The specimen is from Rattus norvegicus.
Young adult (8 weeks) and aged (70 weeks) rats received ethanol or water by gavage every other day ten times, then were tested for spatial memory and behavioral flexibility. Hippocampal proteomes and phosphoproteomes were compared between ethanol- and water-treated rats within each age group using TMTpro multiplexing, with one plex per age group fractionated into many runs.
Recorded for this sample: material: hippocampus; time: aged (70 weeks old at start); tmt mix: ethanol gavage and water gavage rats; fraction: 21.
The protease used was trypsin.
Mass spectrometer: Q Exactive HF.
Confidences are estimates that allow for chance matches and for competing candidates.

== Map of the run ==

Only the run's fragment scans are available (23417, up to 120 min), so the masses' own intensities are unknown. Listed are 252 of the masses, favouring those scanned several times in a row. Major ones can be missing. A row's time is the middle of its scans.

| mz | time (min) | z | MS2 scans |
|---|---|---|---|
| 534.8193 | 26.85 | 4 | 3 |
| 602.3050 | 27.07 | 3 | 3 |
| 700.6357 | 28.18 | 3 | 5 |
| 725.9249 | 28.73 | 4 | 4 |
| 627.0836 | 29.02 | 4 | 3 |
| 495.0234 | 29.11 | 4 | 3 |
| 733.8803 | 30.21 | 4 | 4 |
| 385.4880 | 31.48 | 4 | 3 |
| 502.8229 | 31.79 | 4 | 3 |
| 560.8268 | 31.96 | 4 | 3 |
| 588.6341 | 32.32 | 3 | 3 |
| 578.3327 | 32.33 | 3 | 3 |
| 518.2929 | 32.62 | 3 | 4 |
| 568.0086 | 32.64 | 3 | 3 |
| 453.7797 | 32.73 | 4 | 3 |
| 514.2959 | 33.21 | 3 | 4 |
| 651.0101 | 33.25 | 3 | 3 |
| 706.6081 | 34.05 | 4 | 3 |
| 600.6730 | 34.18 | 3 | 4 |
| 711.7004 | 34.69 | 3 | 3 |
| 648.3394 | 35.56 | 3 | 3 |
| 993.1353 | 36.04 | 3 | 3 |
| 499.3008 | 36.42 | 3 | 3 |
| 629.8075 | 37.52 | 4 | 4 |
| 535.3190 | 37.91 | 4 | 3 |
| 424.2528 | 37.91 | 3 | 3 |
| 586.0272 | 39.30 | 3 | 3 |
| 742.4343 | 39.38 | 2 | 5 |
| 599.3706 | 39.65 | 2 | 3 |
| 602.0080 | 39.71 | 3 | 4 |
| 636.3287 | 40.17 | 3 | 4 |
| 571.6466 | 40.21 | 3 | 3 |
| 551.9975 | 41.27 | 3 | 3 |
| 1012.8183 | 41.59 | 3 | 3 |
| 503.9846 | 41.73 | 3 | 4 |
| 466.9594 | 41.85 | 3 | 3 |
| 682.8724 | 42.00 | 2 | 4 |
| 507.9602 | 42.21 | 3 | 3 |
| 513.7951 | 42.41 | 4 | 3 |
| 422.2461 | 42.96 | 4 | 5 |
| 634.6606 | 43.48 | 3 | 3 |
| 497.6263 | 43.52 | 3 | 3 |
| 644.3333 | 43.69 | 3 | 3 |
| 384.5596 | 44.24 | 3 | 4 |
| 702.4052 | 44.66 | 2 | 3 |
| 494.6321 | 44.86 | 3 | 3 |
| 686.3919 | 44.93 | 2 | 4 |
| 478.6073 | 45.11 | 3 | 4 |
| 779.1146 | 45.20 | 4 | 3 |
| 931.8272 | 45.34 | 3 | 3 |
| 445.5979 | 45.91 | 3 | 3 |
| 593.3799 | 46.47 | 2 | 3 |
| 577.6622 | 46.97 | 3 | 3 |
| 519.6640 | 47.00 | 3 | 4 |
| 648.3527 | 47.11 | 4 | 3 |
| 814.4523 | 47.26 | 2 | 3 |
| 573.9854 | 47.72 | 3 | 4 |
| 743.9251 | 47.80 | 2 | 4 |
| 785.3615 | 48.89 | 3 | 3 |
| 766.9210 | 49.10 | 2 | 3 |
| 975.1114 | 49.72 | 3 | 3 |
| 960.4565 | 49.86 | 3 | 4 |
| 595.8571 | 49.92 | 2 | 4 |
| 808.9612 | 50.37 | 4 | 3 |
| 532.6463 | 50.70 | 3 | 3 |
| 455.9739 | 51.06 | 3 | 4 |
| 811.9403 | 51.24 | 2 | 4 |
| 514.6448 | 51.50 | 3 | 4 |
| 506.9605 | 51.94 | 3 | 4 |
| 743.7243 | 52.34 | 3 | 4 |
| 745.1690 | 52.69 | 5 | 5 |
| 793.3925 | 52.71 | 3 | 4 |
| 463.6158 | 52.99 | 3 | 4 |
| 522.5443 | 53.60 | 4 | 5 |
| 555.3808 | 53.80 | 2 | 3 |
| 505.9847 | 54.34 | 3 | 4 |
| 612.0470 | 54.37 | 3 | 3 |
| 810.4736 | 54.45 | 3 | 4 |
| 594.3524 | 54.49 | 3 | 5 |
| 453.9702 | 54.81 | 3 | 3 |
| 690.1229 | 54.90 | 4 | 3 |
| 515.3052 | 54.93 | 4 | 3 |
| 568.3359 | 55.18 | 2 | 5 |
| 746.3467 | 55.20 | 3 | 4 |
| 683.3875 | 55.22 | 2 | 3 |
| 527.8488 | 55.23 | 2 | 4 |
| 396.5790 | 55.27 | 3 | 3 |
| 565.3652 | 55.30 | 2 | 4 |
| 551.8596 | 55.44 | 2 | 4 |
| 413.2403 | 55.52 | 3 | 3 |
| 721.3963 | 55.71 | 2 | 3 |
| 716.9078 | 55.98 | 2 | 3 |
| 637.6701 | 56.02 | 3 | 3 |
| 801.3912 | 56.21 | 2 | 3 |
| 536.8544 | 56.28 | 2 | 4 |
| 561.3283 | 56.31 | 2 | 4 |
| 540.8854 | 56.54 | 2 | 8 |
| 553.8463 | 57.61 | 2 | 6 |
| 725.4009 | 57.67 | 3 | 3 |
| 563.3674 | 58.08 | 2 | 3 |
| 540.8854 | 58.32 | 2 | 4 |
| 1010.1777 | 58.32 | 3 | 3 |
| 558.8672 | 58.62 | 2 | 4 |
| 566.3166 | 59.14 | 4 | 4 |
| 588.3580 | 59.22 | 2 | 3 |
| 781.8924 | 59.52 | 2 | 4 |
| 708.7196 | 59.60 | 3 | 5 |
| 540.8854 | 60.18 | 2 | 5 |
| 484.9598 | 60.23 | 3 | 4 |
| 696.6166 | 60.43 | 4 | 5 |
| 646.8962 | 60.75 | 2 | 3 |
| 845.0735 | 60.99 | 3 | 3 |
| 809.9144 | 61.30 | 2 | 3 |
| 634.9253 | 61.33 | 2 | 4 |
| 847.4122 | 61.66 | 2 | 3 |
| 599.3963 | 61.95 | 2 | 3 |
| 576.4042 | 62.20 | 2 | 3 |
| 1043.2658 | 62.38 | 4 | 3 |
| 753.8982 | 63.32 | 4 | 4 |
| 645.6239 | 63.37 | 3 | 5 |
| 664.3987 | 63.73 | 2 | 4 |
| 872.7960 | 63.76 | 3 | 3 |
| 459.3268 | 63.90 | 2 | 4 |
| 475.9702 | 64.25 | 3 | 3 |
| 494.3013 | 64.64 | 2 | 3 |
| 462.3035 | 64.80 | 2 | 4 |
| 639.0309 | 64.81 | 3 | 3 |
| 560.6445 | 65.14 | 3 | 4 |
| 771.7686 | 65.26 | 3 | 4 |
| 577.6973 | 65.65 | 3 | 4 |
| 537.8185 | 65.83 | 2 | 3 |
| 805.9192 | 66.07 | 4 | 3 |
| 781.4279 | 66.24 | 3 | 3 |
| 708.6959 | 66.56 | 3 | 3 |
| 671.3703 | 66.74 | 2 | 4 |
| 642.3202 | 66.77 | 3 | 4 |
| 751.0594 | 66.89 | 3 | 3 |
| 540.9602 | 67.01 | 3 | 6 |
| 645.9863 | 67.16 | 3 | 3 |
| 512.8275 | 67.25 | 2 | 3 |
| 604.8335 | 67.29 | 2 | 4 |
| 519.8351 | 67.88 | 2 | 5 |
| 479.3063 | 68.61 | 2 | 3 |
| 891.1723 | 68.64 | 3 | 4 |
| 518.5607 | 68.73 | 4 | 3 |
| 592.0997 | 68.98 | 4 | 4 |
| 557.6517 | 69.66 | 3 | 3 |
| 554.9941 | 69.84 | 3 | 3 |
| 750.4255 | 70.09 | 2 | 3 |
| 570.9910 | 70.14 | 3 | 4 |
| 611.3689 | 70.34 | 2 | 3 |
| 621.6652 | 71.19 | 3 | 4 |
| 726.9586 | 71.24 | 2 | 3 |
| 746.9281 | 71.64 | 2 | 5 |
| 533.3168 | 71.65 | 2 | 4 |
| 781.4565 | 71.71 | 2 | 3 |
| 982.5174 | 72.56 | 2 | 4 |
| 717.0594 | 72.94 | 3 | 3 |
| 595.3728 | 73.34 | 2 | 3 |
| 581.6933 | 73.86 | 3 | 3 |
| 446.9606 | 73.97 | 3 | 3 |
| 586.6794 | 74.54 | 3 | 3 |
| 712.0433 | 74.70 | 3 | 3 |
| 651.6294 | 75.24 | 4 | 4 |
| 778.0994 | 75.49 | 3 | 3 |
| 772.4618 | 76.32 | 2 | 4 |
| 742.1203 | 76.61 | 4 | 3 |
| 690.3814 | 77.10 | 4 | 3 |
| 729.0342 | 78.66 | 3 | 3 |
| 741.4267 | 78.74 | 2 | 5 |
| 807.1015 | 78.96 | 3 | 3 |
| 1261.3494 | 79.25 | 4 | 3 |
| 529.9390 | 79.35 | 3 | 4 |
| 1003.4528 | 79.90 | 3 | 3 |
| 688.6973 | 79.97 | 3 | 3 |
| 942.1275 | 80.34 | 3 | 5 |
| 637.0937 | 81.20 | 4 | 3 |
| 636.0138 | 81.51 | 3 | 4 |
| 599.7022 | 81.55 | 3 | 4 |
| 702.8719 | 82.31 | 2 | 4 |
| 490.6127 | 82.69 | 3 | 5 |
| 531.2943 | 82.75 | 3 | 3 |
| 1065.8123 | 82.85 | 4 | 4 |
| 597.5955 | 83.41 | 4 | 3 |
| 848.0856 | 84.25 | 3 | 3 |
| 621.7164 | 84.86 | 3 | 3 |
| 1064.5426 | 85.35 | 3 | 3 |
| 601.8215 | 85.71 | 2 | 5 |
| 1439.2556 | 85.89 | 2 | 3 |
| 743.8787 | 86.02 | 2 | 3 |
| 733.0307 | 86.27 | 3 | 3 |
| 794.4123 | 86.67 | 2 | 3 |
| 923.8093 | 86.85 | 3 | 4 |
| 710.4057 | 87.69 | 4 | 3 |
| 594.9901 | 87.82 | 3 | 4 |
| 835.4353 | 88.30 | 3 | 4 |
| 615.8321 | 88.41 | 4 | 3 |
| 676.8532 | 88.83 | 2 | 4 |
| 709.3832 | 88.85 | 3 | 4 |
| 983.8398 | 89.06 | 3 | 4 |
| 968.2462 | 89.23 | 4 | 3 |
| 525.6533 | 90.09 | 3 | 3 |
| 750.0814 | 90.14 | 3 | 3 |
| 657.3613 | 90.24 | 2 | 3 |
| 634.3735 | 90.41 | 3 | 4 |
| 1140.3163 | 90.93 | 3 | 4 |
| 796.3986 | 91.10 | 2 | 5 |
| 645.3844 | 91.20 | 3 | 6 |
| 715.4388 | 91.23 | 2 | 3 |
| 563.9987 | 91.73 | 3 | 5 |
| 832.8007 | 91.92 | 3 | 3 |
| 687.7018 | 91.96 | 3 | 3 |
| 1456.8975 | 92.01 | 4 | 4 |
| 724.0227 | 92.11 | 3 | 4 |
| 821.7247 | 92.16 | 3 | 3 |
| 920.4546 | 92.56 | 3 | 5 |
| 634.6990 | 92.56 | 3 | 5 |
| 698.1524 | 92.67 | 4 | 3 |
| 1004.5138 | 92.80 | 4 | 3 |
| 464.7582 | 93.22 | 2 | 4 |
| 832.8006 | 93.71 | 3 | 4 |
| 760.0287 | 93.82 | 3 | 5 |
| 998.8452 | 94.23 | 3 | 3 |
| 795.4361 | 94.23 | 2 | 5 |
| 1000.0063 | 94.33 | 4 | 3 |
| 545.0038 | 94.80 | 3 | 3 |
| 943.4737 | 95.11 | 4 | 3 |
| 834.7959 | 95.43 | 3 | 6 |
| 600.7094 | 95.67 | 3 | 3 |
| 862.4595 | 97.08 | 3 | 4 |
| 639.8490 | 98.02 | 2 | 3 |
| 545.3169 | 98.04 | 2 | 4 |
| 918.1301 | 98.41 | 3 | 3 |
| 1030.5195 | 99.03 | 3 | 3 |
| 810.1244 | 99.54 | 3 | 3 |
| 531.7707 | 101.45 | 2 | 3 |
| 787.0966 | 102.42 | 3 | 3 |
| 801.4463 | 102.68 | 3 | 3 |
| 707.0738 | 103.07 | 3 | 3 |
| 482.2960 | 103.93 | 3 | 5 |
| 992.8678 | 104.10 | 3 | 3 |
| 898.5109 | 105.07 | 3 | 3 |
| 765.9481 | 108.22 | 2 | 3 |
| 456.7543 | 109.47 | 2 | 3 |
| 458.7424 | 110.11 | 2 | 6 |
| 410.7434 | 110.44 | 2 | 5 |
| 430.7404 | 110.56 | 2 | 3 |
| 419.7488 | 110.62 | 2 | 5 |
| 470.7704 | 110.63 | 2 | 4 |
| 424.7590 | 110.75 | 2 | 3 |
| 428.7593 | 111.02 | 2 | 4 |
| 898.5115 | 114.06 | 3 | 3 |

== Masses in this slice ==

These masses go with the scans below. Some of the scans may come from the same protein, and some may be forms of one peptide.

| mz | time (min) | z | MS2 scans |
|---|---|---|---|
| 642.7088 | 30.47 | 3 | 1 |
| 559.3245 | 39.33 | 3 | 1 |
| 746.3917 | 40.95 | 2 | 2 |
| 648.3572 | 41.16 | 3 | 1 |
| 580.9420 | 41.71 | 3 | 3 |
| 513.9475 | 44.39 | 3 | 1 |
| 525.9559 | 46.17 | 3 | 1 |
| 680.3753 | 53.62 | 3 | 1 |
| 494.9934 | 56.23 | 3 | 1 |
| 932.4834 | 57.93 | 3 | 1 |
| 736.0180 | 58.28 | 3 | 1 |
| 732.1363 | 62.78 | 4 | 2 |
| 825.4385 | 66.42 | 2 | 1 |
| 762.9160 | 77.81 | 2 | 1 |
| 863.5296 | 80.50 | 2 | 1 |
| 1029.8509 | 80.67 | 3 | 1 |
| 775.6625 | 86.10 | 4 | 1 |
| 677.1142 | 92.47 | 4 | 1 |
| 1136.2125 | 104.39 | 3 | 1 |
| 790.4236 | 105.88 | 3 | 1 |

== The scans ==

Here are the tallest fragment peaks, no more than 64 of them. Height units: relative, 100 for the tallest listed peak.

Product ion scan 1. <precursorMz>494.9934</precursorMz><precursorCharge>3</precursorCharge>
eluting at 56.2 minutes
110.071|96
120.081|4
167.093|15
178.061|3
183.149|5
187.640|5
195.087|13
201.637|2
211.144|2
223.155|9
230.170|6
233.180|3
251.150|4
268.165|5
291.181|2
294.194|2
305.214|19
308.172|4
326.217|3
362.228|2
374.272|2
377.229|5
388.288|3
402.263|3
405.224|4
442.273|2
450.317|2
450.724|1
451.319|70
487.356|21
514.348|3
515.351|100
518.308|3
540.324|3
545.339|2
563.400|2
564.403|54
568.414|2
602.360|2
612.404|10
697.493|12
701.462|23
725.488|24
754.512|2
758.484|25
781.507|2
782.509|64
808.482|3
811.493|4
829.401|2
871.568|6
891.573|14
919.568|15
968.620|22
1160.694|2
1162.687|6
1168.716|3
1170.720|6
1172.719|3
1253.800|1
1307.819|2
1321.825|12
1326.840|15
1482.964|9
Putative IDs: {"(tmtpro)-PLPLGHIK(tmtpro)": "99%"}
Fragment assignments: y1 at 451.319; y2 at 564.403; y3 at 701.462; y4 at 758.484; y5 at 871.568; y6 at 968.620; b1 at 402.263; b2 at 515.351; b3 at 612.404; b4 at 725.488; b5 at 782.509; b6 at 919.568; a1 at 374.272; a2 at 487.356; a4 at 697.493; a5 at 754.512; a6 at 891.573; prec at 1482.964; internal-GH-CO at 167.093; internal-LP-CO at 183.149; internal-GH at 195.087; internal-LP at 211.144; internal-HI-CO at 223.155; internal-HI at 251.150; internal-PLG at 268.165; internal-LGH at 308.172; internal-PLGH at 405.224; internal-PLGHI at 518.308; imm(H) at 110.071; whole tag at 305.214

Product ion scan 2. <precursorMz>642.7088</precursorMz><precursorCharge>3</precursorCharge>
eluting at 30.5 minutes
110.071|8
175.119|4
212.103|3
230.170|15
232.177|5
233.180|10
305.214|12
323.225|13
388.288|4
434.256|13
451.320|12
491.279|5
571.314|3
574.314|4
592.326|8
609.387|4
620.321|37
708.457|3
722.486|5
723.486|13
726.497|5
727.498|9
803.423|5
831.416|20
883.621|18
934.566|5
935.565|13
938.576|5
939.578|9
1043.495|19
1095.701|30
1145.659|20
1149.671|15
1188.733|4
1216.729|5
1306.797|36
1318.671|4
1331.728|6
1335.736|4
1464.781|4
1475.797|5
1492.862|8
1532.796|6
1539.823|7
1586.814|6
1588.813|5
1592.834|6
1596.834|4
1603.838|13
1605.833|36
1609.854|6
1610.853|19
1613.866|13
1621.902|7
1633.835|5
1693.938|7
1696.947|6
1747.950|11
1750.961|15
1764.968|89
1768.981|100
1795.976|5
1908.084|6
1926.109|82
Putative IDs: {"(tmtpro)-EGEPNPDK(tmtpro)K(tmtpro)": "99%"}
Fragment assignments: y1 at 451.320; y2 at 883.621; y4 at 1095.701; y6 at 1306.797; y8 at 1492.862; b1 at 434.256; b2 at 491.279; b3 at 620.321; b5 at 831.416; b7 at 1043.495; b8 at 1475.797; a3 at 592.326; a5 at 803.423; prec at 1926.109; whole tag at 305.214

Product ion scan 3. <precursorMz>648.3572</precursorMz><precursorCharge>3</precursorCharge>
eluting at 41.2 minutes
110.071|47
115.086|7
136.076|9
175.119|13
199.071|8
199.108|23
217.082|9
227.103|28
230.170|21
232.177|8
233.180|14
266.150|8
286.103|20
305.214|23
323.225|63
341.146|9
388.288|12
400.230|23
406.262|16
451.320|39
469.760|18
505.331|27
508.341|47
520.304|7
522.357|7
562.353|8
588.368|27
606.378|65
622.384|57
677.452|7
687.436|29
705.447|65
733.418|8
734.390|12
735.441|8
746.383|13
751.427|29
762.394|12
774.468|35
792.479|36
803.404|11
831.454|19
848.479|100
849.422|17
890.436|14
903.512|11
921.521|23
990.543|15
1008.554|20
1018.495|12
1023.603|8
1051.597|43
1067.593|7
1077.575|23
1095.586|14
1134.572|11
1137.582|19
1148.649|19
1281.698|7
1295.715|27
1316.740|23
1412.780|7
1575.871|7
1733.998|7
Putative IDs: {"(tmtpro)-TVTVSESSPENGK(tmtpro)": "99%"}
Fragment assignments: y1 at 451.320; y2 at 508.341; y3 at 622.384; y4 at 751.427; y5 at 848.479; b1 at 406.262; b2 at 505.331; b3 at 606.378; b4 at 705.447; b5 at 792.479; b6 at 921.521; b7 at 1008.554; b8 at 1095.586; y4-H2O at 733.418; y5-NH3 at 831.454; b3-H2O at 588.368; b4-H2O at 687.436; b5-H2O at 774.468; b6-H2O at 903.512; b7-H2O at 990.543; b8-H2O at 1077.575; a4 at 677.452; a8 at 1067.593; internal-SE-H2O at 199.071; internal-PE-CO at 199.108; internal-SE at 217.082; internal-PE at 227.103; internal-PEN at 341.146; whole tag at 305.214

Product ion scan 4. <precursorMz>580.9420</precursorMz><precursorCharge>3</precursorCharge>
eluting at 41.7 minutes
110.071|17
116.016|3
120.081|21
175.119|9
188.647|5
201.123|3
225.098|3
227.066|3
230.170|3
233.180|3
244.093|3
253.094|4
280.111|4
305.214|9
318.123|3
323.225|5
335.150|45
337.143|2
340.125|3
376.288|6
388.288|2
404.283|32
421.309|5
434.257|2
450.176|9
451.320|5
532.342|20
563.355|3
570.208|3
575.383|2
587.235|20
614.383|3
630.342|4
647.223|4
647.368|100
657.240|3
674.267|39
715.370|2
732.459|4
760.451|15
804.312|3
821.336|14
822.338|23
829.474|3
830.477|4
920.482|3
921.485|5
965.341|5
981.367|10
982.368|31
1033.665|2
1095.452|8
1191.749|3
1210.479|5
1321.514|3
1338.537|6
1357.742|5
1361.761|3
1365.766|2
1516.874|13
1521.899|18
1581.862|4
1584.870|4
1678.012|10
Putative IDs: {"(tmtpro)-VQDIC(cam)FSHDC(cam)R": "99%"}
Fragment assignments: y1 at 175.119; y2 at 335.150; y3 at 450.176; y4 at 587.235; y5 at 674.267; y6 at 821.336; y7 at 981.367; b1 at 404.283; b2 at 532.342; b3 at 647.368; b4 at 760.451; b5 at 920.482; y2-NH3 at 318.123; y4-NH3 at 570.208; y5-NH3 at 657.240; y6-NH3 at 804.312; b3-NH3 at 630.342; a1 at 376.288; a4 at 732.459; internal-SH at 225.098; internal-QD at 244.093; internal-HD at 253.094; internal-SHD at 340.125; imm(H) at 110.071; imm(F) at 120.081; whole tag at 305.214

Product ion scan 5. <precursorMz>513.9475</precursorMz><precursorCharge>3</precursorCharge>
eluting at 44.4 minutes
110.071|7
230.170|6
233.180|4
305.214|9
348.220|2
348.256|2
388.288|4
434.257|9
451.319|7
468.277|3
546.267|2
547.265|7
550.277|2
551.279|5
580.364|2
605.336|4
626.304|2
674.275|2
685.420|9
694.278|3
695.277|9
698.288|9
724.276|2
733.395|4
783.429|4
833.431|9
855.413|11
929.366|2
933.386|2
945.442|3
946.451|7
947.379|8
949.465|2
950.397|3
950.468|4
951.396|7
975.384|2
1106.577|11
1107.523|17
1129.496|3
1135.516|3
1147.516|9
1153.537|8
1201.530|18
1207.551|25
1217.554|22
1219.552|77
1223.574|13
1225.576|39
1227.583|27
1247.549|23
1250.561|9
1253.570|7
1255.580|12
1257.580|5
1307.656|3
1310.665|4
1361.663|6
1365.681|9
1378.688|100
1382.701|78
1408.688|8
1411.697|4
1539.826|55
Putative IDs: unassigned

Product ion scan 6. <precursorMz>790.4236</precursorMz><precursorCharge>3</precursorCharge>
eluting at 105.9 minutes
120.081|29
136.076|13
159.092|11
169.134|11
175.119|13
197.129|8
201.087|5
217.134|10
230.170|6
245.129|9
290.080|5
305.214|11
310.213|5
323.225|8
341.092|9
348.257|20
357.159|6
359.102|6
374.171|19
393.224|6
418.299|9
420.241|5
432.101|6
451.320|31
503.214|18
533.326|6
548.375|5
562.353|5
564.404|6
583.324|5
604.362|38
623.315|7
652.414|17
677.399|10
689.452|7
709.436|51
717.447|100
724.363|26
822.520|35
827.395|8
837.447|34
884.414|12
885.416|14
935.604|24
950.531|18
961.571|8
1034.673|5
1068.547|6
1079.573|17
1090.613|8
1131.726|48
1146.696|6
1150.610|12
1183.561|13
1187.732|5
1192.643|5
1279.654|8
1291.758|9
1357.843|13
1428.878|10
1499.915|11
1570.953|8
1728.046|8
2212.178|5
Putative IDs: {"(tmtpro)-DLALPFEEAEILTTEAFR": "99%"}
Fragment assignments: y1 at 175.119; y3 at 393.224; y5 at 623.315; y6 at 724.363; y7 at 837.447; y8 at 950.531; y9 at 1079.573; y10 at 1150.610; y11 at 1279.654; b1 at 420.241; b2 at 533.326; b3 at 604.362; b4 at 717.447; b6 at 961.571; b7 at 1090.613; a4 at 689.452; internal-PFE at 374.171; internal-PFEE at 503.214; imm(F) at 120.081; whole tag at 305.214

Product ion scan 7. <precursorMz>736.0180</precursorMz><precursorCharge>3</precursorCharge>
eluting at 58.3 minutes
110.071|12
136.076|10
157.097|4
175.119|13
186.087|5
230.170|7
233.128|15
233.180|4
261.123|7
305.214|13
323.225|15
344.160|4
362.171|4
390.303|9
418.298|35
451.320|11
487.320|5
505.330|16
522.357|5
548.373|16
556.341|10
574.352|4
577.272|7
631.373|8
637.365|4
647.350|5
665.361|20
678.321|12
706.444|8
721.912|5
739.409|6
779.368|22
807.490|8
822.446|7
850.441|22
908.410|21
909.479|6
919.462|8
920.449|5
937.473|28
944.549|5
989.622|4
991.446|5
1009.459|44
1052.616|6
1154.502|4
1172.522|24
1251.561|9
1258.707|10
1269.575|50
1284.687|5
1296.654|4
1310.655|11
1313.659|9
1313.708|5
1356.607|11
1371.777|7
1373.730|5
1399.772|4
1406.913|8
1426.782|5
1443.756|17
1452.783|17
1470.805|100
Putative IDs: {"(tmtpro)-LSC(cam)GQSPYTETTSWER": "99%"}
Fragment assignments: y1 at 175.119; y4 at 577.272; y5 at 678.321; y6 at 779.368; y7 at 908.410; y8 at 1009.459; y9 at 1172.522; y10 at 1269.575; y11 at 1356.607; b1 at 418.298; b2 at 505.330; b3 at 665.361; b5 at 850.441; b6 at 937.473; y8-H2O at 991.446; y9-H2O at 1154.502; y10-H2O at 1251.561; b2-H2O at 487.320; b3-H2O at 647.350; b6-H2O at 919.462; b6-NH3 at 920.449; a1 at 390.303; a3 at 637.365; a5 at 822.446; a6 at 909.479; internal-GQ at 186.087; internal-PY-CO at 233.128; internal-PY at 261.123; internal-PYT-H2O at 344.160; internal-PYT at 362.171; imm(Y) at 136.076; whole tag at 305.214

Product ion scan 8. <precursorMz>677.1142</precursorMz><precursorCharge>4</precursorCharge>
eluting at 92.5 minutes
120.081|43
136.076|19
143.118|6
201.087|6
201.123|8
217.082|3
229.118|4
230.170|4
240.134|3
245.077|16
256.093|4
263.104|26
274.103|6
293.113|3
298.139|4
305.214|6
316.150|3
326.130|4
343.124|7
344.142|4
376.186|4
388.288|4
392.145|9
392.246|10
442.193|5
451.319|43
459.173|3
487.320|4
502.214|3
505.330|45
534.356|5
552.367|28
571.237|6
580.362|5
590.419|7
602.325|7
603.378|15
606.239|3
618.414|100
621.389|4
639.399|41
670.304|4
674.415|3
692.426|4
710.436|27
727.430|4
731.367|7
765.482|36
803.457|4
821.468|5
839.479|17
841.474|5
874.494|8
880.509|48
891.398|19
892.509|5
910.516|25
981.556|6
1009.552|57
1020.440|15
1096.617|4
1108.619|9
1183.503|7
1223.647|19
Putative IDs: {"(tmtpro)-SLIFDEVDLSDASVAEASTK(tmtpro)": "99%"}
Fragment assignments: y1 at 451.319; y2 at 552.367; y3 at 639.399; y4 at 710.436; y5 at 839.479; y6 at 910.516; y8 at 1096.617; b1 at 392.246; b2 at 505.330; b3 at 618.414; b4 at 765.482; b5 at 880.509; b6 at 1009.552; b7 at 1108.619; b8 at 1223.647; y2-H2O at 534.356; y3-H2O at 621.389; y4-H2O at 692.426; y5-H2O at 821.468; y6-H2O at 892.509; b2-H2O at 487.320; a3 at 590.419; a6 at 981.556; internal-AE at 201.087; internal-LS at 201.123; internal-DE-CO at 217.082; internal-EV at 229.118; internal-DE at 245.077; internal-SDA-H2O at 256.093; internal-FD at 263.104; internal-SDA at 274.103; internal-DLS-H2O at 298.139; internal-DLS at 316.150; internal-DEV at 344.142; internal-IFD at 376.186; internal-FDE at 392.145; internal-DEVD at 459.173; imm(F) at 120.081; whole tag at 305.214

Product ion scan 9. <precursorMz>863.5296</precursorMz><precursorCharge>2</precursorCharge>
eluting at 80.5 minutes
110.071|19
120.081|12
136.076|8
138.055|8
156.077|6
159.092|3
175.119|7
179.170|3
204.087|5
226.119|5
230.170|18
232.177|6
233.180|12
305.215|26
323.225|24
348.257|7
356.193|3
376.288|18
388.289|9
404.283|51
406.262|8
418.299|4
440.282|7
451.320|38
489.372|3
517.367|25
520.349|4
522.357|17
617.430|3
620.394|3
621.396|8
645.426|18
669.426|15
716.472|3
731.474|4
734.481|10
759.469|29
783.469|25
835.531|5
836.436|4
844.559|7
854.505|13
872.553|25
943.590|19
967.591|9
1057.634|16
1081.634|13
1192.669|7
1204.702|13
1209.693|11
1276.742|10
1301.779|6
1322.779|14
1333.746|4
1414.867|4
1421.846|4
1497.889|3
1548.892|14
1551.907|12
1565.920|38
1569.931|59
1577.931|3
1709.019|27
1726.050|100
Putative IDs: {"(tmtpro)-VIQNLANFAK(tmtpro)": "99%"}
Fragment assignments: y1 at 451.320; y2 at 522.357; y3 at 669.426; y4 at 783.469; y5 at 854.505; y6 at 967.591; y7 at 1081.634; y8 at 1209.693; y9 at 1322.779; b1 at 404.283; b2 at 517.367; b3 at 645.426; b4 at 759.469; b5 at 872.553; b6 at 943.590; b7 at 1057.634; b8 at 1204.702; y8-NH3 at 1192.669; a1 at 376.288; a2 at 489.372; a3 at 617.430; a4 at 731.474; a5 at 844.559; prec at 1726.050; internal-IQN at 356.193; imm(F) at 120.081; whole tag at 305.215

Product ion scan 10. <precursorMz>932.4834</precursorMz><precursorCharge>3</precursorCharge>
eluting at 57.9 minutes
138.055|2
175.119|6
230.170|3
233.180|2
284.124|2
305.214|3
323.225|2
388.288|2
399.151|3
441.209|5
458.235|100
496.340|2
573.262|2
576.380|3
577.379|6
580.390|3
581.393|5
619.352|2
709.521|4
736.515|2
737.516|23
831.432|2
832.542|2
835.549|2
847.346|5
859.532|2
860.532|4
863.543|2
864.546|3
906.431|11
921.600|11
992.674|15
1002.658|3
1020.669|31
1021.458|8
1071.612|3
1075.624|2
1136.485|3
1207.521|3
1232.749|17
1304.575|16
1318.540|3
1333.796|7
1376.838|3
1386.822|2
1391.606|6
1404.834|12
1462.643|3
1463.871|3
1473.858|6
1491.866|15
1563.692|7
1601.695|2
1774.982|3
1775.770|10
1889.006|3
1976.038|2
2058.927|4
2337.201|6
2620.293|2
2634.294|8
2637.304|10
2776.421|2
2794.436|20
Putative IDs: {"(tmtpro)-K(tmtpro)PSVPDTASPADDSFVDPGER": "99%"}
Fragment assignments: y1 at 175.119; y4 at 458.235; y5 at 573.262; y8 at 906.431; y9 at 1021.458; y10 at 1136.485; y11 at 1207.521; y12 at 1304.575; y13 at 1391.606; y14 at 1462.643; y15 at 1563.692; y17 at 1775.770; y20 at 2058.927; b1 at 737.516; b3 at 921.600; b4 at 1020.669; b6 at 1232.749; b7 at 1333.796; b8 at 1404.834; b9 at 1491.866; b12 at 1774.982; y4-NH3 at 441.209; b4-H2O at 1002.658; b8-H2O at 1386.822; b9-H2O at 1473.858; a1 at 709.521; a4 at 992.674; a8 at 1376.838; a9 at 1463.871; internal-PAD at 284.124; internal-PADD at 399.151; whole tag at 305.214

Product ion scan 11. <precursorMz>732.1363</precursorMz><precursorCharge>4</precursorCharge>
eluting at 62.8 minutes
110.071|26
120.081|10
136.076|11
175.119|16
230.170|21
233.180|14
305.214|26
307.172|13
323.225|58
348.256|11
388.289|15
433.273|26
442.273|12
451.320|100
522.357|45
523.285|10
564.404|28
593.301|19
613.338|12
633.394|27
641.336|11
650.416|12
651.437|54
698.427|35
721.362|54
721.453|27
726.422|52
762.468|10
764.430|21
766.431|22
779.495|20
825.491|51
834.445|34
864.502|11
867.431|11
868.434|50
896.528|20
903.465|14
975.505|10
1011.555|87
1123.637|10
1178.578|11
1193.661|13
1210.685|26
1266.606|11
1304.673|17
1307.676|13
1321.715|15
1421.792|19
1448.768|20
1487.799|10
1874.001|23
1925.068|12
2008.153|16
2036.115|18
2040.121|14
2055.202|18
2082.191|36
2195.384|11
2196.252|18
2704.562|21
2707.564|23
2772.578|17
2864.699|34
Putative IDs: {"(tmtpro)-QC(cam)QISAADSPLVSNDSGAVAQAK(tmtpro)": "90%"}
Fragment assignments: y1 at 451.320; y2 at 522.357; y3 at 650.416; y4 at 721.453; b1 at 433.273; b2 at 593.301; b3 at 721.362; b4 at 834.445; b8 at 1178.578; y3-NH3 at 633.394; b5-H2O at 903.465; whole tag at 305.214

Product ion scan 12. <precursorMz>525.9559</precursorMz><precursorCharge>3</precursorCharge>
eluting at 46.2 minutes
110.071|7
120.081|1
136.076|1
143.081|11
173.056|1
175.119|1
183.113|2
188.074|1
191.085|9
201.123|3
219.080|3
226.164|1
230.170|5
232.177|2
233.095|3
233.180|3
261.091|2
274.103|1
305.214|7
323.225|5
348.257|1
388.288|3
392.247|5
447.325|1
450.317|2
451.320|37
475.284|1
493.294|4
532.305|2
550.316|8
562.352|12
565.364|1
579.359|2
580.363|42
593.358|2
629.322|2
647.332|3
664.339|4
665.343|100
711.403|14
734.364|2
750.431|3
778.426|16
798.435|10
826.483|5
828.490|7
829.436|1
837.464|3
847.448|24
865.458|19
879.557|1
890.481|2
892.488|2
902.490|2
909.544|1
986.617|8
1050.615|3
Putative IDs: {"(tmtpro)-STGDISMEK(tmtpro)": "99%"}
Fragment assignments: y1 at 451.320; y1 2+ at 226.164; y2 at 580.363; y3 at 711.403; y4 at 798.435; b1 at 392.247; b2 at 493.294; b3 at 550.316; b4 at 665.343; b5 at 778.426; b6 at 865.458; y2-H2O at 562.352; b2-H2O at 475.284; b3-H2O at 532.305; b4-H2O at 647.332; b6-H2O at 847.448; a5 at 750.431; a6 at 837.464; internal-GD at 173.056; internal-IS-H2O at 183.113; internal-SM-CO at 191.085; internal-IS at 201.123; internal-SM at 219.080; internal-ME-CO at 233.095; internal-ME at 261.091; internal-TGD at 274.103; whole tag at 305.214

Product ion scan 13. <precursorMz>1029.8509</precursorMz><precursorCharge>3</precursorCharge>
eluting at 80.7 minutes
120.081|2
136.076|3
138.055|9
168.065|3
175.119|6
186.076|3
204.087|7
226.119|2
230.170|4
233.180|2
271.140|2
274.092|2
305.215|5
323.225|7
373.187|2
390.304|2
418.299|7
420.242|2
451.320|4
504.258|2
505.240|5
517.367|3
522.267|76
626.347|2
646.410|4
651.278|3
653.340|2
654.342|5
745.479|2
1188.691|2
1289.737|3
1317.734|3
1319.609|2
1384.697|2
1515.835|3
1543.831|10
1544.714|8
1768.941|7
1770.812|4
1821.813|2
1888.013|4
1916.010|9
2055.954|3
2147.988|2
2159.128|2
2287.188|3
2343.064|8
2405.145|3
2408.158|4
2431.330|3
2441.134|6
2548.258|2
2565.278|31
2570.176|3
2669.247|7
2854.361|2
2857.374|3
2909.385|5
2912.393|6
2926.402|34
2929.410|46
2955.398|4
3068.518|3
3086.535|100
Putative IDs: {"(tmtpro)-LVEVGTEREPEPQFPFQYDPSYR": "99%"}
Fragment assignments: y1 at 175.119; y4 at 522.267; y10 at 1319.609; y12 at 1544.714; y14 at 1770.812; y16 at 2055.954; y19 at 2343.064; b1 at 418.299; b2 at 517.367; b3 at 646.410; b4 at 745.479; b8 at 1188.691; b9 at 1317.734; b11 at 1543.831; b13 at 1768.941; b14 at 1916.010; y4-H2O at 504.258; y4-NH3 at 505.240; b19-H2O at 2548.258; a1 at 390.304; a9 at 1289.737; a11 at 1515.835; a14 at 1888.013; internal-PQF at 373.187; internal-PFQYD at 651.278; imm(F) at 120.081; imm(Y) at 136.076; whole tag at 305.215

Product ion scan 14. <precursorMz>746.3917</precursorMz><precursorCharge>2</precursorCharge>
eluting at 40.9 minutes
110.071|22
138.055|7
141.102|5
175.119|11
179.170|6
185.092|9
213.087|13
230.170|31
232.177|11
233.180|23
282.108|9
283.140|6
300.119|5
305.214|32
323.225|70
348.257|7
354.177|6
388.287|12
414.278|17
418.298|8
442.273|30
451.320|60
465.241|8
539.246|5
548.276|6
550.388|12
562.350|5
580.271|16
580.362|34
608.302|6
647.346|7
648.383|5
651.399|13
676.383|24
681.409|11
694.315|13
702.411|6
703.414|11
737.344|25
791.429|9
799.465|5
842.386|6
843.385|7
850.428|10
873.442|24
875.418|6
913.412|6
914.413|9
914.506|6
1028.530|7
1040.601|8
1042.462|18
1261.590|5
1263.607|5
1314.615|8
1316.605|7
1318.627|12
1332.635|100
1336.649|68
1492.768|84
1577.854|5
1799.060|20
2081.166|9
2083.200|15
Putative IDs: {"(tmtpro)-C(cam)DNFAEK(tmtpro)": "90%"}
Fragment assignments: y1 at 451.320; y2 at 580.362; y3 at 651.399; b1 at 465.241; b2 at 580.271; b3 at 694.315; y2-H2O at 562.350; whole tag at 305.214

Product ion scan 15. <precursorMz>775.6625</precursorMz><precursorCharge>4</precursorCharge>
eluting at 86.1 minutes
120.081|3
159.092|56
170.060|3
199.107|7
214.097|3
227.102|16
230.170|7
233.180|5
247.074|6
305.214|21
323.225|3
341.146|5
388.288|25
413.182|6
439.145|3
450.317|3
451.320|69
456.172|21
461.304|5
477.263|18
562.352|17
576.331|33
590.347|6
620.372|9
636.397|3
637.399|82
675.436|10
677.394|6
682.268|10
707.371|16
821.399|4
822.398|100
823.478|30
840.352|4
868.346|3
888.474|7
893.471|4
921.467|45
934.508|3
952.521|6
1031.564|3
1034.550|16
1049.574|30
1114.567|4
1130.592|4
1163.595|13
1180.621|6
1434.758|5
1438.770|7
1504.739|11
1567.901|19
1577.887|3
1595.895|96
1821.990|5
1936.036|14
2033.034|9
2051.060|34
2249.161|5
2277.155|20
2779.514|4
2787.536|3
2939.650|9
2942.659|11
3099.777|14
Putative IDs: {"(tmtpro)-GDVMDVIEK(tmtpro)PENDPEWWK(tmtpro)": "99%"}
Fragment assignments: y1 at 451.320; y2 at 637.399; y3 at 823.478; y4 at 952.521; y5 at 1049.574; y9 at 1504.739; b2 at 477.263; b3 at 576.331; b4 at 707.371; b5 at 822.398; b6 at 921.467; b7 at 1034.550; b8 at 1163.595; b9 at 1595.895; b11 at 1821.990; b12 at 1936.036; b13 at 2051.060; b15 at 2277.155; y2-NH3 at 620.372; y4-H2O at 934.508; y5-H2O at 1031.564; b9-H2O at 1577.887; b13-H2O at 2033.034; a6 at 893.471; a9 at 1567.901; a15 at 2249.161; internal-PE-CO at 199.107; internal-PE at 227.102; internal-MD at 247.074; internal-PEN at 341.146; internal-PEW at 413.182; internal-PEND at 456.172; internal-EK(tmtpro) at 562.352; internal-IEK(tmtpro) at 675.436; internal-PENDPE at 682.268; imm(W) at 159.092; whole tag at 305.214

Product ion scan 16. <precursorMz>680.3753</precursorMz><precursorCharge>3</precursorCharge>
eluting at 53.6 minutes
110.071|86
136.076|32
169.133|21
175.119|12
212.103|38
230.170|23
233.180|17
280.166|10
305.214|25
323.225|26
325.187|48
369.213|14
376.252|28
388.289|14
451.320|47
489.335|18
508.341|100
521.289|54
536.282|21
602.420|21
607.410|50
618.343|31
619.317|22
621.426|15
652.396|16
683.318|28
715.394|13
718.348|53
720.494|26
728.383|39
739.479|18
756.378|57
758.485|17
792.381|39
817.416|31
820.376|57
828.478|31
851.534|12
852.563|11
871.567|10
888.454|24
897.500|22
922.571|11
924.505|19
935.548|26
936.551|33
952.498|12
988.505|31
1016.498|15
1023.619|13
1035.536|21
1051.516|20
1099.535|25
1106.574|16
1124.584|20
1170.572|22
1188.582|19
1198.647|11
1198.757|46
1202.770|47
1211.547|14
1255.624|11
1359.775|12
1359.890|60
Putative IDs: {"(tmtpro)-AC(cam)M(ox)HPVTAMLVGK(tmtpro)": "99%"}
Fragment assignments: y1 at 451.320; y2 at 508.341; y3 at 607.410; y4 at 720.494; y5 at 851.534; y6 at 922.571; y7 at 1023.619; b1 at 376.252; b2 at 536.282; b3 at 683.318; b4 at 820.376; b6 at 1016.498; b8 at 1188.582; b3-CH4SO at 619.317; b4-CH4SO at 756.378; b6-CH4SO at 952.498; b7-H2O at 1099.535; b8-CH4SO at 1124.584; b8-H2O at 1170.572; b9-CH4SO at 1255.624; a4 at 792.381; a6 at 988.505; internal-PVTA at 369.213; imm(H) at 110.071; whole tag at 305.214

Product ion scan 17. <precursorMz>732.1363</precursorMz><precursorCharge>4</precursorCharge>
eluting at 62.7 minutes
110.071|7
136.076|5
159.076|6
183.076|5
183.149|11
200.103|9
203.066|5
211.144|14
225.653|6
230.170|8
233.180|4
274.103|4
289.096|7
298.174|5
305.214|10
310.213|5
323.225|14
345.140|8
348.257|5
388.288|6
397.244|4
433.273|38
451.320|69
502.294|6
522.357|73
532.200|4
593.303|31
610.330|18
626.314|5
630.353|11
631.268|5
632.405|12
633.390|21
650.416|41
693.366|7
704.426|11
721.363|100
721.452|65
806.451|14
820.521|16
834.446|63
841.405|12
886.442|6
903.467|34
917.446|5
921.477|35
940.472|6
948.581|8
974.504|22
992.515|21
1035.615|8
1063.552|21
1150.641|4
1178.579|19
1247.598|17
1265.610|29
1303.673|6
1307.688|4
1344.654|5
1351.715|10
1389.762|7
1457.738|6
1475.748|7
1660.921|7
The same precursor as scan 11 and at about the same time. The peaks in common include that scan's b2, b3, b4, b8, y1, y2, y3 and y4.
Putative IDs: {"(tmtpro)-QC(cam)QISAADSPLVSNDSGAVAQAK(tmtpro)": "99%"}
Fragment assignments: y1 at 451.320; y2 at 522.357; y3 at 650.416; y4 at 721.452; y5 at 820.521; y7 at 948.581; y8 at 1035.615; y9 at 1150.641; y11 at 1351.715; y14 at 1660.921; b1 at 433.273; b2 at 593.303; b3 at 721.363; b4 at 834.446; b5 at 921.477; b6 at 992.515; b7 at 1063.552; b8 at 1178.579; b9 at 1265.610; b11 at 1475.748; y3-H2O at 632.405; y3-NH3 at 633.390; y4-NH3 at 704.426; b5-H2O at 903.467; b6-H2O at 974.504; b9-H2O at 1247.598; b10-H2O at 1344.654; b11-H2O at 1457.738; a3 at 693.366; a4 at 806.451; internal-SA at 159.076; internal-PL-CO at 183.149; internal-AQ at 200.103; internal-DS at 203.066; internal-PL at 211.144; internal-ADS at 274.103; internal-C(cam)Q at 289.096; internal-SPL at 298.174; internal-PLV at 310.213; internal-SAAD at 345.140; internal-SPLV at 397.244; internal-PLVSND at 626.314; whole tag at 305.214

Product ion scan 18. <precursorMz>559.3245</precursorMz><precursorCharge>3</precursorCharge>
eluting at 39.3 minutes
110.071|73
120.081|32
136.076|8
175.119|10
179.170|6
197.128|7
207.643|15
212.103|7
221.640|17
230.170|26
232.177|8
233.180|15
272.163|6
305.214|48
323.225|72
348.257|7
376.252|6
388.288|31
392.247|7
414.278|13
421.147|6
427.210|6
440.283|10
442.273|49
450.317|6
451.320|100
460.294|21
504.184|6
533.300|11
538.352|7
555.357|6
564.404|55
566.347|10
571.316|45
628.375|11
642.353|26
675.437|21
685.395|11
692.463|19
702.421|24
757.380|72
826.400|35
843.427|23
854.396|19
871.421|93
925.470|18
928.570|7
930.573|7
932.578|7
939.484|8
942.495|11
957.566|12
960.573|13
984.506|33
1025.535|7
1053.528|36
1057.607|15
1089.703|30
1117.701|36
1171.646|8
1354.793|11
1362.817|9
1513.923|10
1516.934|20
Putative IDs: {"(tmtpro)-HEAN(deam)NLQLK(tmtpro)": "95%"}
Fragment assignments: y1 at 451.320; y2 at 564.404; y3 at 692.463; y5 2+ at 460.294; b1 at 442.273; b1 2+ at 221.640; b2 at 571.316; b3 at 642.353; b4 at 757.380; b5 at 871.421; b6 at 984.506; y3-NH3 at 675.437; b5-NH3 at 854.396; b5-H2O 2+ at 427.210; a1 at 414.278; a5 at 843.427; imm(H) at 110.071; whole tag at 305.214

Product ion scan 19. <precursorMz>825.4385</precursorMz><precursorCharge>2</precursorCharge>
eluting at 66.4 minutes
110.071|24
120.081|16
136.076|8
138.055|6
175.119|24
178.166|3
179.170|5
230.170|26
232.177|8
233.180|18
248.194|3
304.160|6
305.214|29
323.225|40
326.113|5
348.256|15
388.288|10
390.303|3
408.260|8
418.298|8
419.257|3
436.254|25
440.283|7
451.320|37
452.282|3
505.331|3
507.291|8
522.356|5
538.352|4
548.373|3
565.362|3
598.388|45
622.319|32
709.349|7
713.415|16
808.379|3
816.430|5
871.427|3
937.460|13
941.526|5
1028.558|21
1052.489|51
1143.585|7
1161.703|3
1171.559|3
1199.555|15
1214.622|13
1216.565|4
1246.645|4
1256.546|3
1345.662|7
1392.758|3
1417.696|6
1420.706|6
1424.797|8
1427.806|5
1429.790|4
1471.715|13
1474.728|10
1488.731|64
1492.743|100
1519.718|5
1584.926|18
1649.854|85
Putative IDs: {"(tmtpro)-MADSDLDFK(tmtpro)": "99%"}
Fragment assignments: y1 at 451.320; y2 at 598.388; y3 at 713.415; y5 at 941.526; y6 at 1028.558; y7 at 1143.585; y8 at 1214.622; b1 at 436.254; b2 at 507.291; b3 at 622.319; b4 at 709.349; b6 at 937.460; b7 at 1052.489; b8 at 1199.555; a1 at 408.260; a8 at 1171.559; prec-H2O 2+ at 816.430; imm(F) at 120.081; whole tag at 305.214

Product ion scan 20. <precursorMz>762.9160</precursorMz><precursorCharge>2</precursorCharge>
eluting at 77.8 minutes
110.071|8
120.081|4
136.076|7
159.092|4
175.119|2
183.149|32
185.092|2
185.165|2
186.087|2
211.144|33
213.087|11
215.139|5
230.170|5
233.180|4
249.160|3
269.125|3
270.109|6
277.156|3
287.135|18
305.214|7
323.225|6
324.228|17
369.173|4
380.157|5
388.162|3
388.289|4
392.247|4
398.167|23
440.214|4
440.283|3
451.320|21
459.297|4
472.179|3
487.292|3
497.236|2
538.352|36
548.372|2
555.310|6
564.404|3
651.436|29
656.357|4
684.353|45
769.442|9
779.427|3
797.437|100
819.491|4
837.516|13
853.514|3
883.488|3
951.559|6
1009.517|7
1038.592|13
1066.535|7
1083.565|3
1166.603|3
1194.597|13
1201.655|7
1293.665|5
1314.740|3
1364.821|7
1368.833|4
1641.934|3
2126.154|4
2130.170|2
Putative IDs: unidentified

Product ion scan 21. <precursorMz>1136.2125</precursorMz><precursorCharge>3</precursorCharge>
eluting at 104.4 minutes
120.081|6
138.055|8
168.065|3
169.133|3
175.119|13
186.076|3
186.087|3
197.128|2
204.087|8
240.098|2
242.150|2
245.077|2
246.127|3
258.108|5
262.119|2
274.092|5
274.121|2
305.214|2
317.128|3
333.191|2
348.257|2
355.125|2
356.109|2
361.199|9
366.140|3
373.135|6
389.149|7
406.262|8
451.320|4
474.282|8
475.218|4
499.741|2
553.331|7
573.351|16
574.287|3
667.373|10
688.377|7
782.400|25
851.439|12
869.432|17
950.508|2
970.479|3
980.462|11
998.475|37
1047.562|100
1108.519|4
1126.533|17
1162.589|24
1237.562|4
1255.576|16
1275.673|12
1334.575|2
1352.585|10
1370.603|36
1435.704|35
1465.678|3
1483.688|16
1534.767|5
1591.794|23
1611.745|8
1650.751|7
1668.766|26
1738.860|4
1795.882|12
Putative IDs: {"(tmtpro)-TFNDSEQEDLQGFGVC(cam)LDPVYDVLWR": "99%"}
Fragment assignments: y1 at 175.119; y2 at 361.199; y3 at 474.282; y4 at 573.351; y5 at 688.377; y6 at 851.439; y7 at 950.508; y8 at 1047.562; y9 at 1162.589; y10 at 1275.673; y11 at 1435.704; y12 at 1534.767; y13 at 1591.794; y14 at 1738.860; y15 at 1795.882; b1 at 406.262; b2 at 553.331; b3 at 667.373; b4 at 782.400; b5 at 869.432; b6 at 998.475; b7 at 1126.533; b8 at 1255.576; b9 at 1370.603; b10 at 1483.688; b11 at 1611.745; b12 at 1668.766; b6-H2O at 980.462; b7-H2O at 1108.519; b8-H2O at 1237.562; b9-H2O at 1352.585; b10-H2O at 1465.678; b12-H2O at 1650.751; a6 at 970.479; internal-PV-CO at 169.133; internal-QG at 186.087; internal-PV at 197.128; internal-EQ-H2O at 240.098; internal-LQ at 242.150; internal-ED at 245.077; internal-C(cam)L-CO at 246.127; internal-EQ at 258.108; internal-FN at 262.119; internal-C(cam)L at 274.121; internal-GVC(cam) at 317.128; internal-QED-H2O at 355.125; internal-QED at 373.135; internal-C(cam)LD at 389.149; internal-DPVY at 475.218; internal-PVYDV at 574.287; imm(F) at 120.081; whole tag at 305.214

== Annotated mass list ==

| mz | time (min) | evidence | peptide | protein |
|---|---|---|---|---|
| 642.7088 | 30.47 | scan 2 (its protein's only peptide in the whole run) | (tmtpro)-EGEPNPDK(tmtpro)K(tmtpro) | Ubr5 (rests on one peptide) |
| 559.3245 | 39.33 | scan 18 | (tmtpro)-HEAN(deam)NLQLK(tmtpro) | Stip1 |
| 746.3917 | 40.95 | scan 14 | (tmtpro)-C(cam)DNFAEK(tmtpro) | Bcas3 |
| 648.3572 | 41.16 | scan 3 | (tmtpro)-TVTVSESSPENGK(tmtpro) | Gprasp1 |
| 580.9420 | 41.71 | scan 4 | (tmtpro)-VQDIC(cam)FSHDC(cam)R | Bcas3 |
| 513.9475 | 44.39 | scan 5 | unknown | - |
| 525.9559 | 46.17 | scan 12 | (tmtpro)-STGDISMEK(tmtpro) | Pkn1 |
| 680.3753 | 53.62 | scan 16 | (tmtpro)-AC(cam)M(ox)HPVTAMLVGK(tmtpro) | Lta4h |
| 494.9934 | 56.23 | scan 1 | (tmtpro)-PLPLGHIK(tmtpro) | Lta4h |
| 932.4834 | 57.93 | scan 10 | (tmtpro)-K(tmtpro)PSVPDTASPADDSFVDPGER | Nck1 |
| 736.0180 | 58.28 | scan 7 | (tmtpro)-LSC(cam)GQSPYTETTSWER | Rasal2 |
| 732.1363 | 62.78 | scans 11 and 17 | (tmtpro)-QC(cam)QISAADSPLVSNDSGAVAQAK(tmtpro) | Gprasp1 |
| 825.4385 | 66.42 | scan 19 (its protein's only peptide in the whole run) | (tmtpro)-MADSDLDFK(tmtpro) | Zfyve9 (rests on one peptide) |
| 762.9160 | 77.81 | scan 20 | unknown | - |
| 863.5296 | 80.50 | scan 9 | (tmtpro)-VIQNLANFAK(tmtpro) | Rasal2 |
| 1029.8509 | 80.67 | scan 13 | (tmtpro)-LVEVGTEREPEPQFPFQYDPSYR | Gprasp1 |
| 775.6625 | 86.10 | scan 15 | (tmtpro)-GDVMDVIEK(tmtpro)PENDPEWWK(tmtpro) | Nck1 |
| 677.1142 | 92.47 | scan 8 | (tmtpro)-SLIFDEVDLSDASVAEASTK(tmtpro) | Dgkh |
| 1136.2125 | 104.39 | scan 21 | (tmtpro)-TFNDSEQEDLQGFGVC(cam)LDPVYDVLWR | Mycbp2 |
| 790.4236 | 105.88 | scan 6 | (tmtpro)-DLALPFEEAEILTTEAFR | Rpap1 |

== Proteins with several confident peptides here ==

- Scans 1 and 16: 2 peptides of Leukotriene A-4 hydrolase (Lta4h, P30349). These scans cover residues 512-519 and 594-606 of its 611 residues.
- Scans 3, 11, 13 and 17: 3 peptides of G-protein coupled receptor-associated sorting protein 1 (Gprasp1, Q920R4). These scans cover residues 109-131, 915-927 and 1047-1069 of its 1346 residues.
- Scans 4 and 14: 2 peptides of BCAS3 microtubule associated cell migration factor (Bcas3, A0A8I6GK77). These scans cover residues 139-145 and 408-418 of its 1009 residues.
- Scans 7 and 9: 2 peptides of RAS protein activator like 2 (Rasal2, A0A8I6ABU3). These scans cover residues 77-92 and 660-669 of its 1332 residues.
- Scans 10 and 15: 2 peptides of Cytoplasmic protein (Nck1, A0A9K3Y859). These scans cover residues 83-103 and 214-231 of its 377 residues.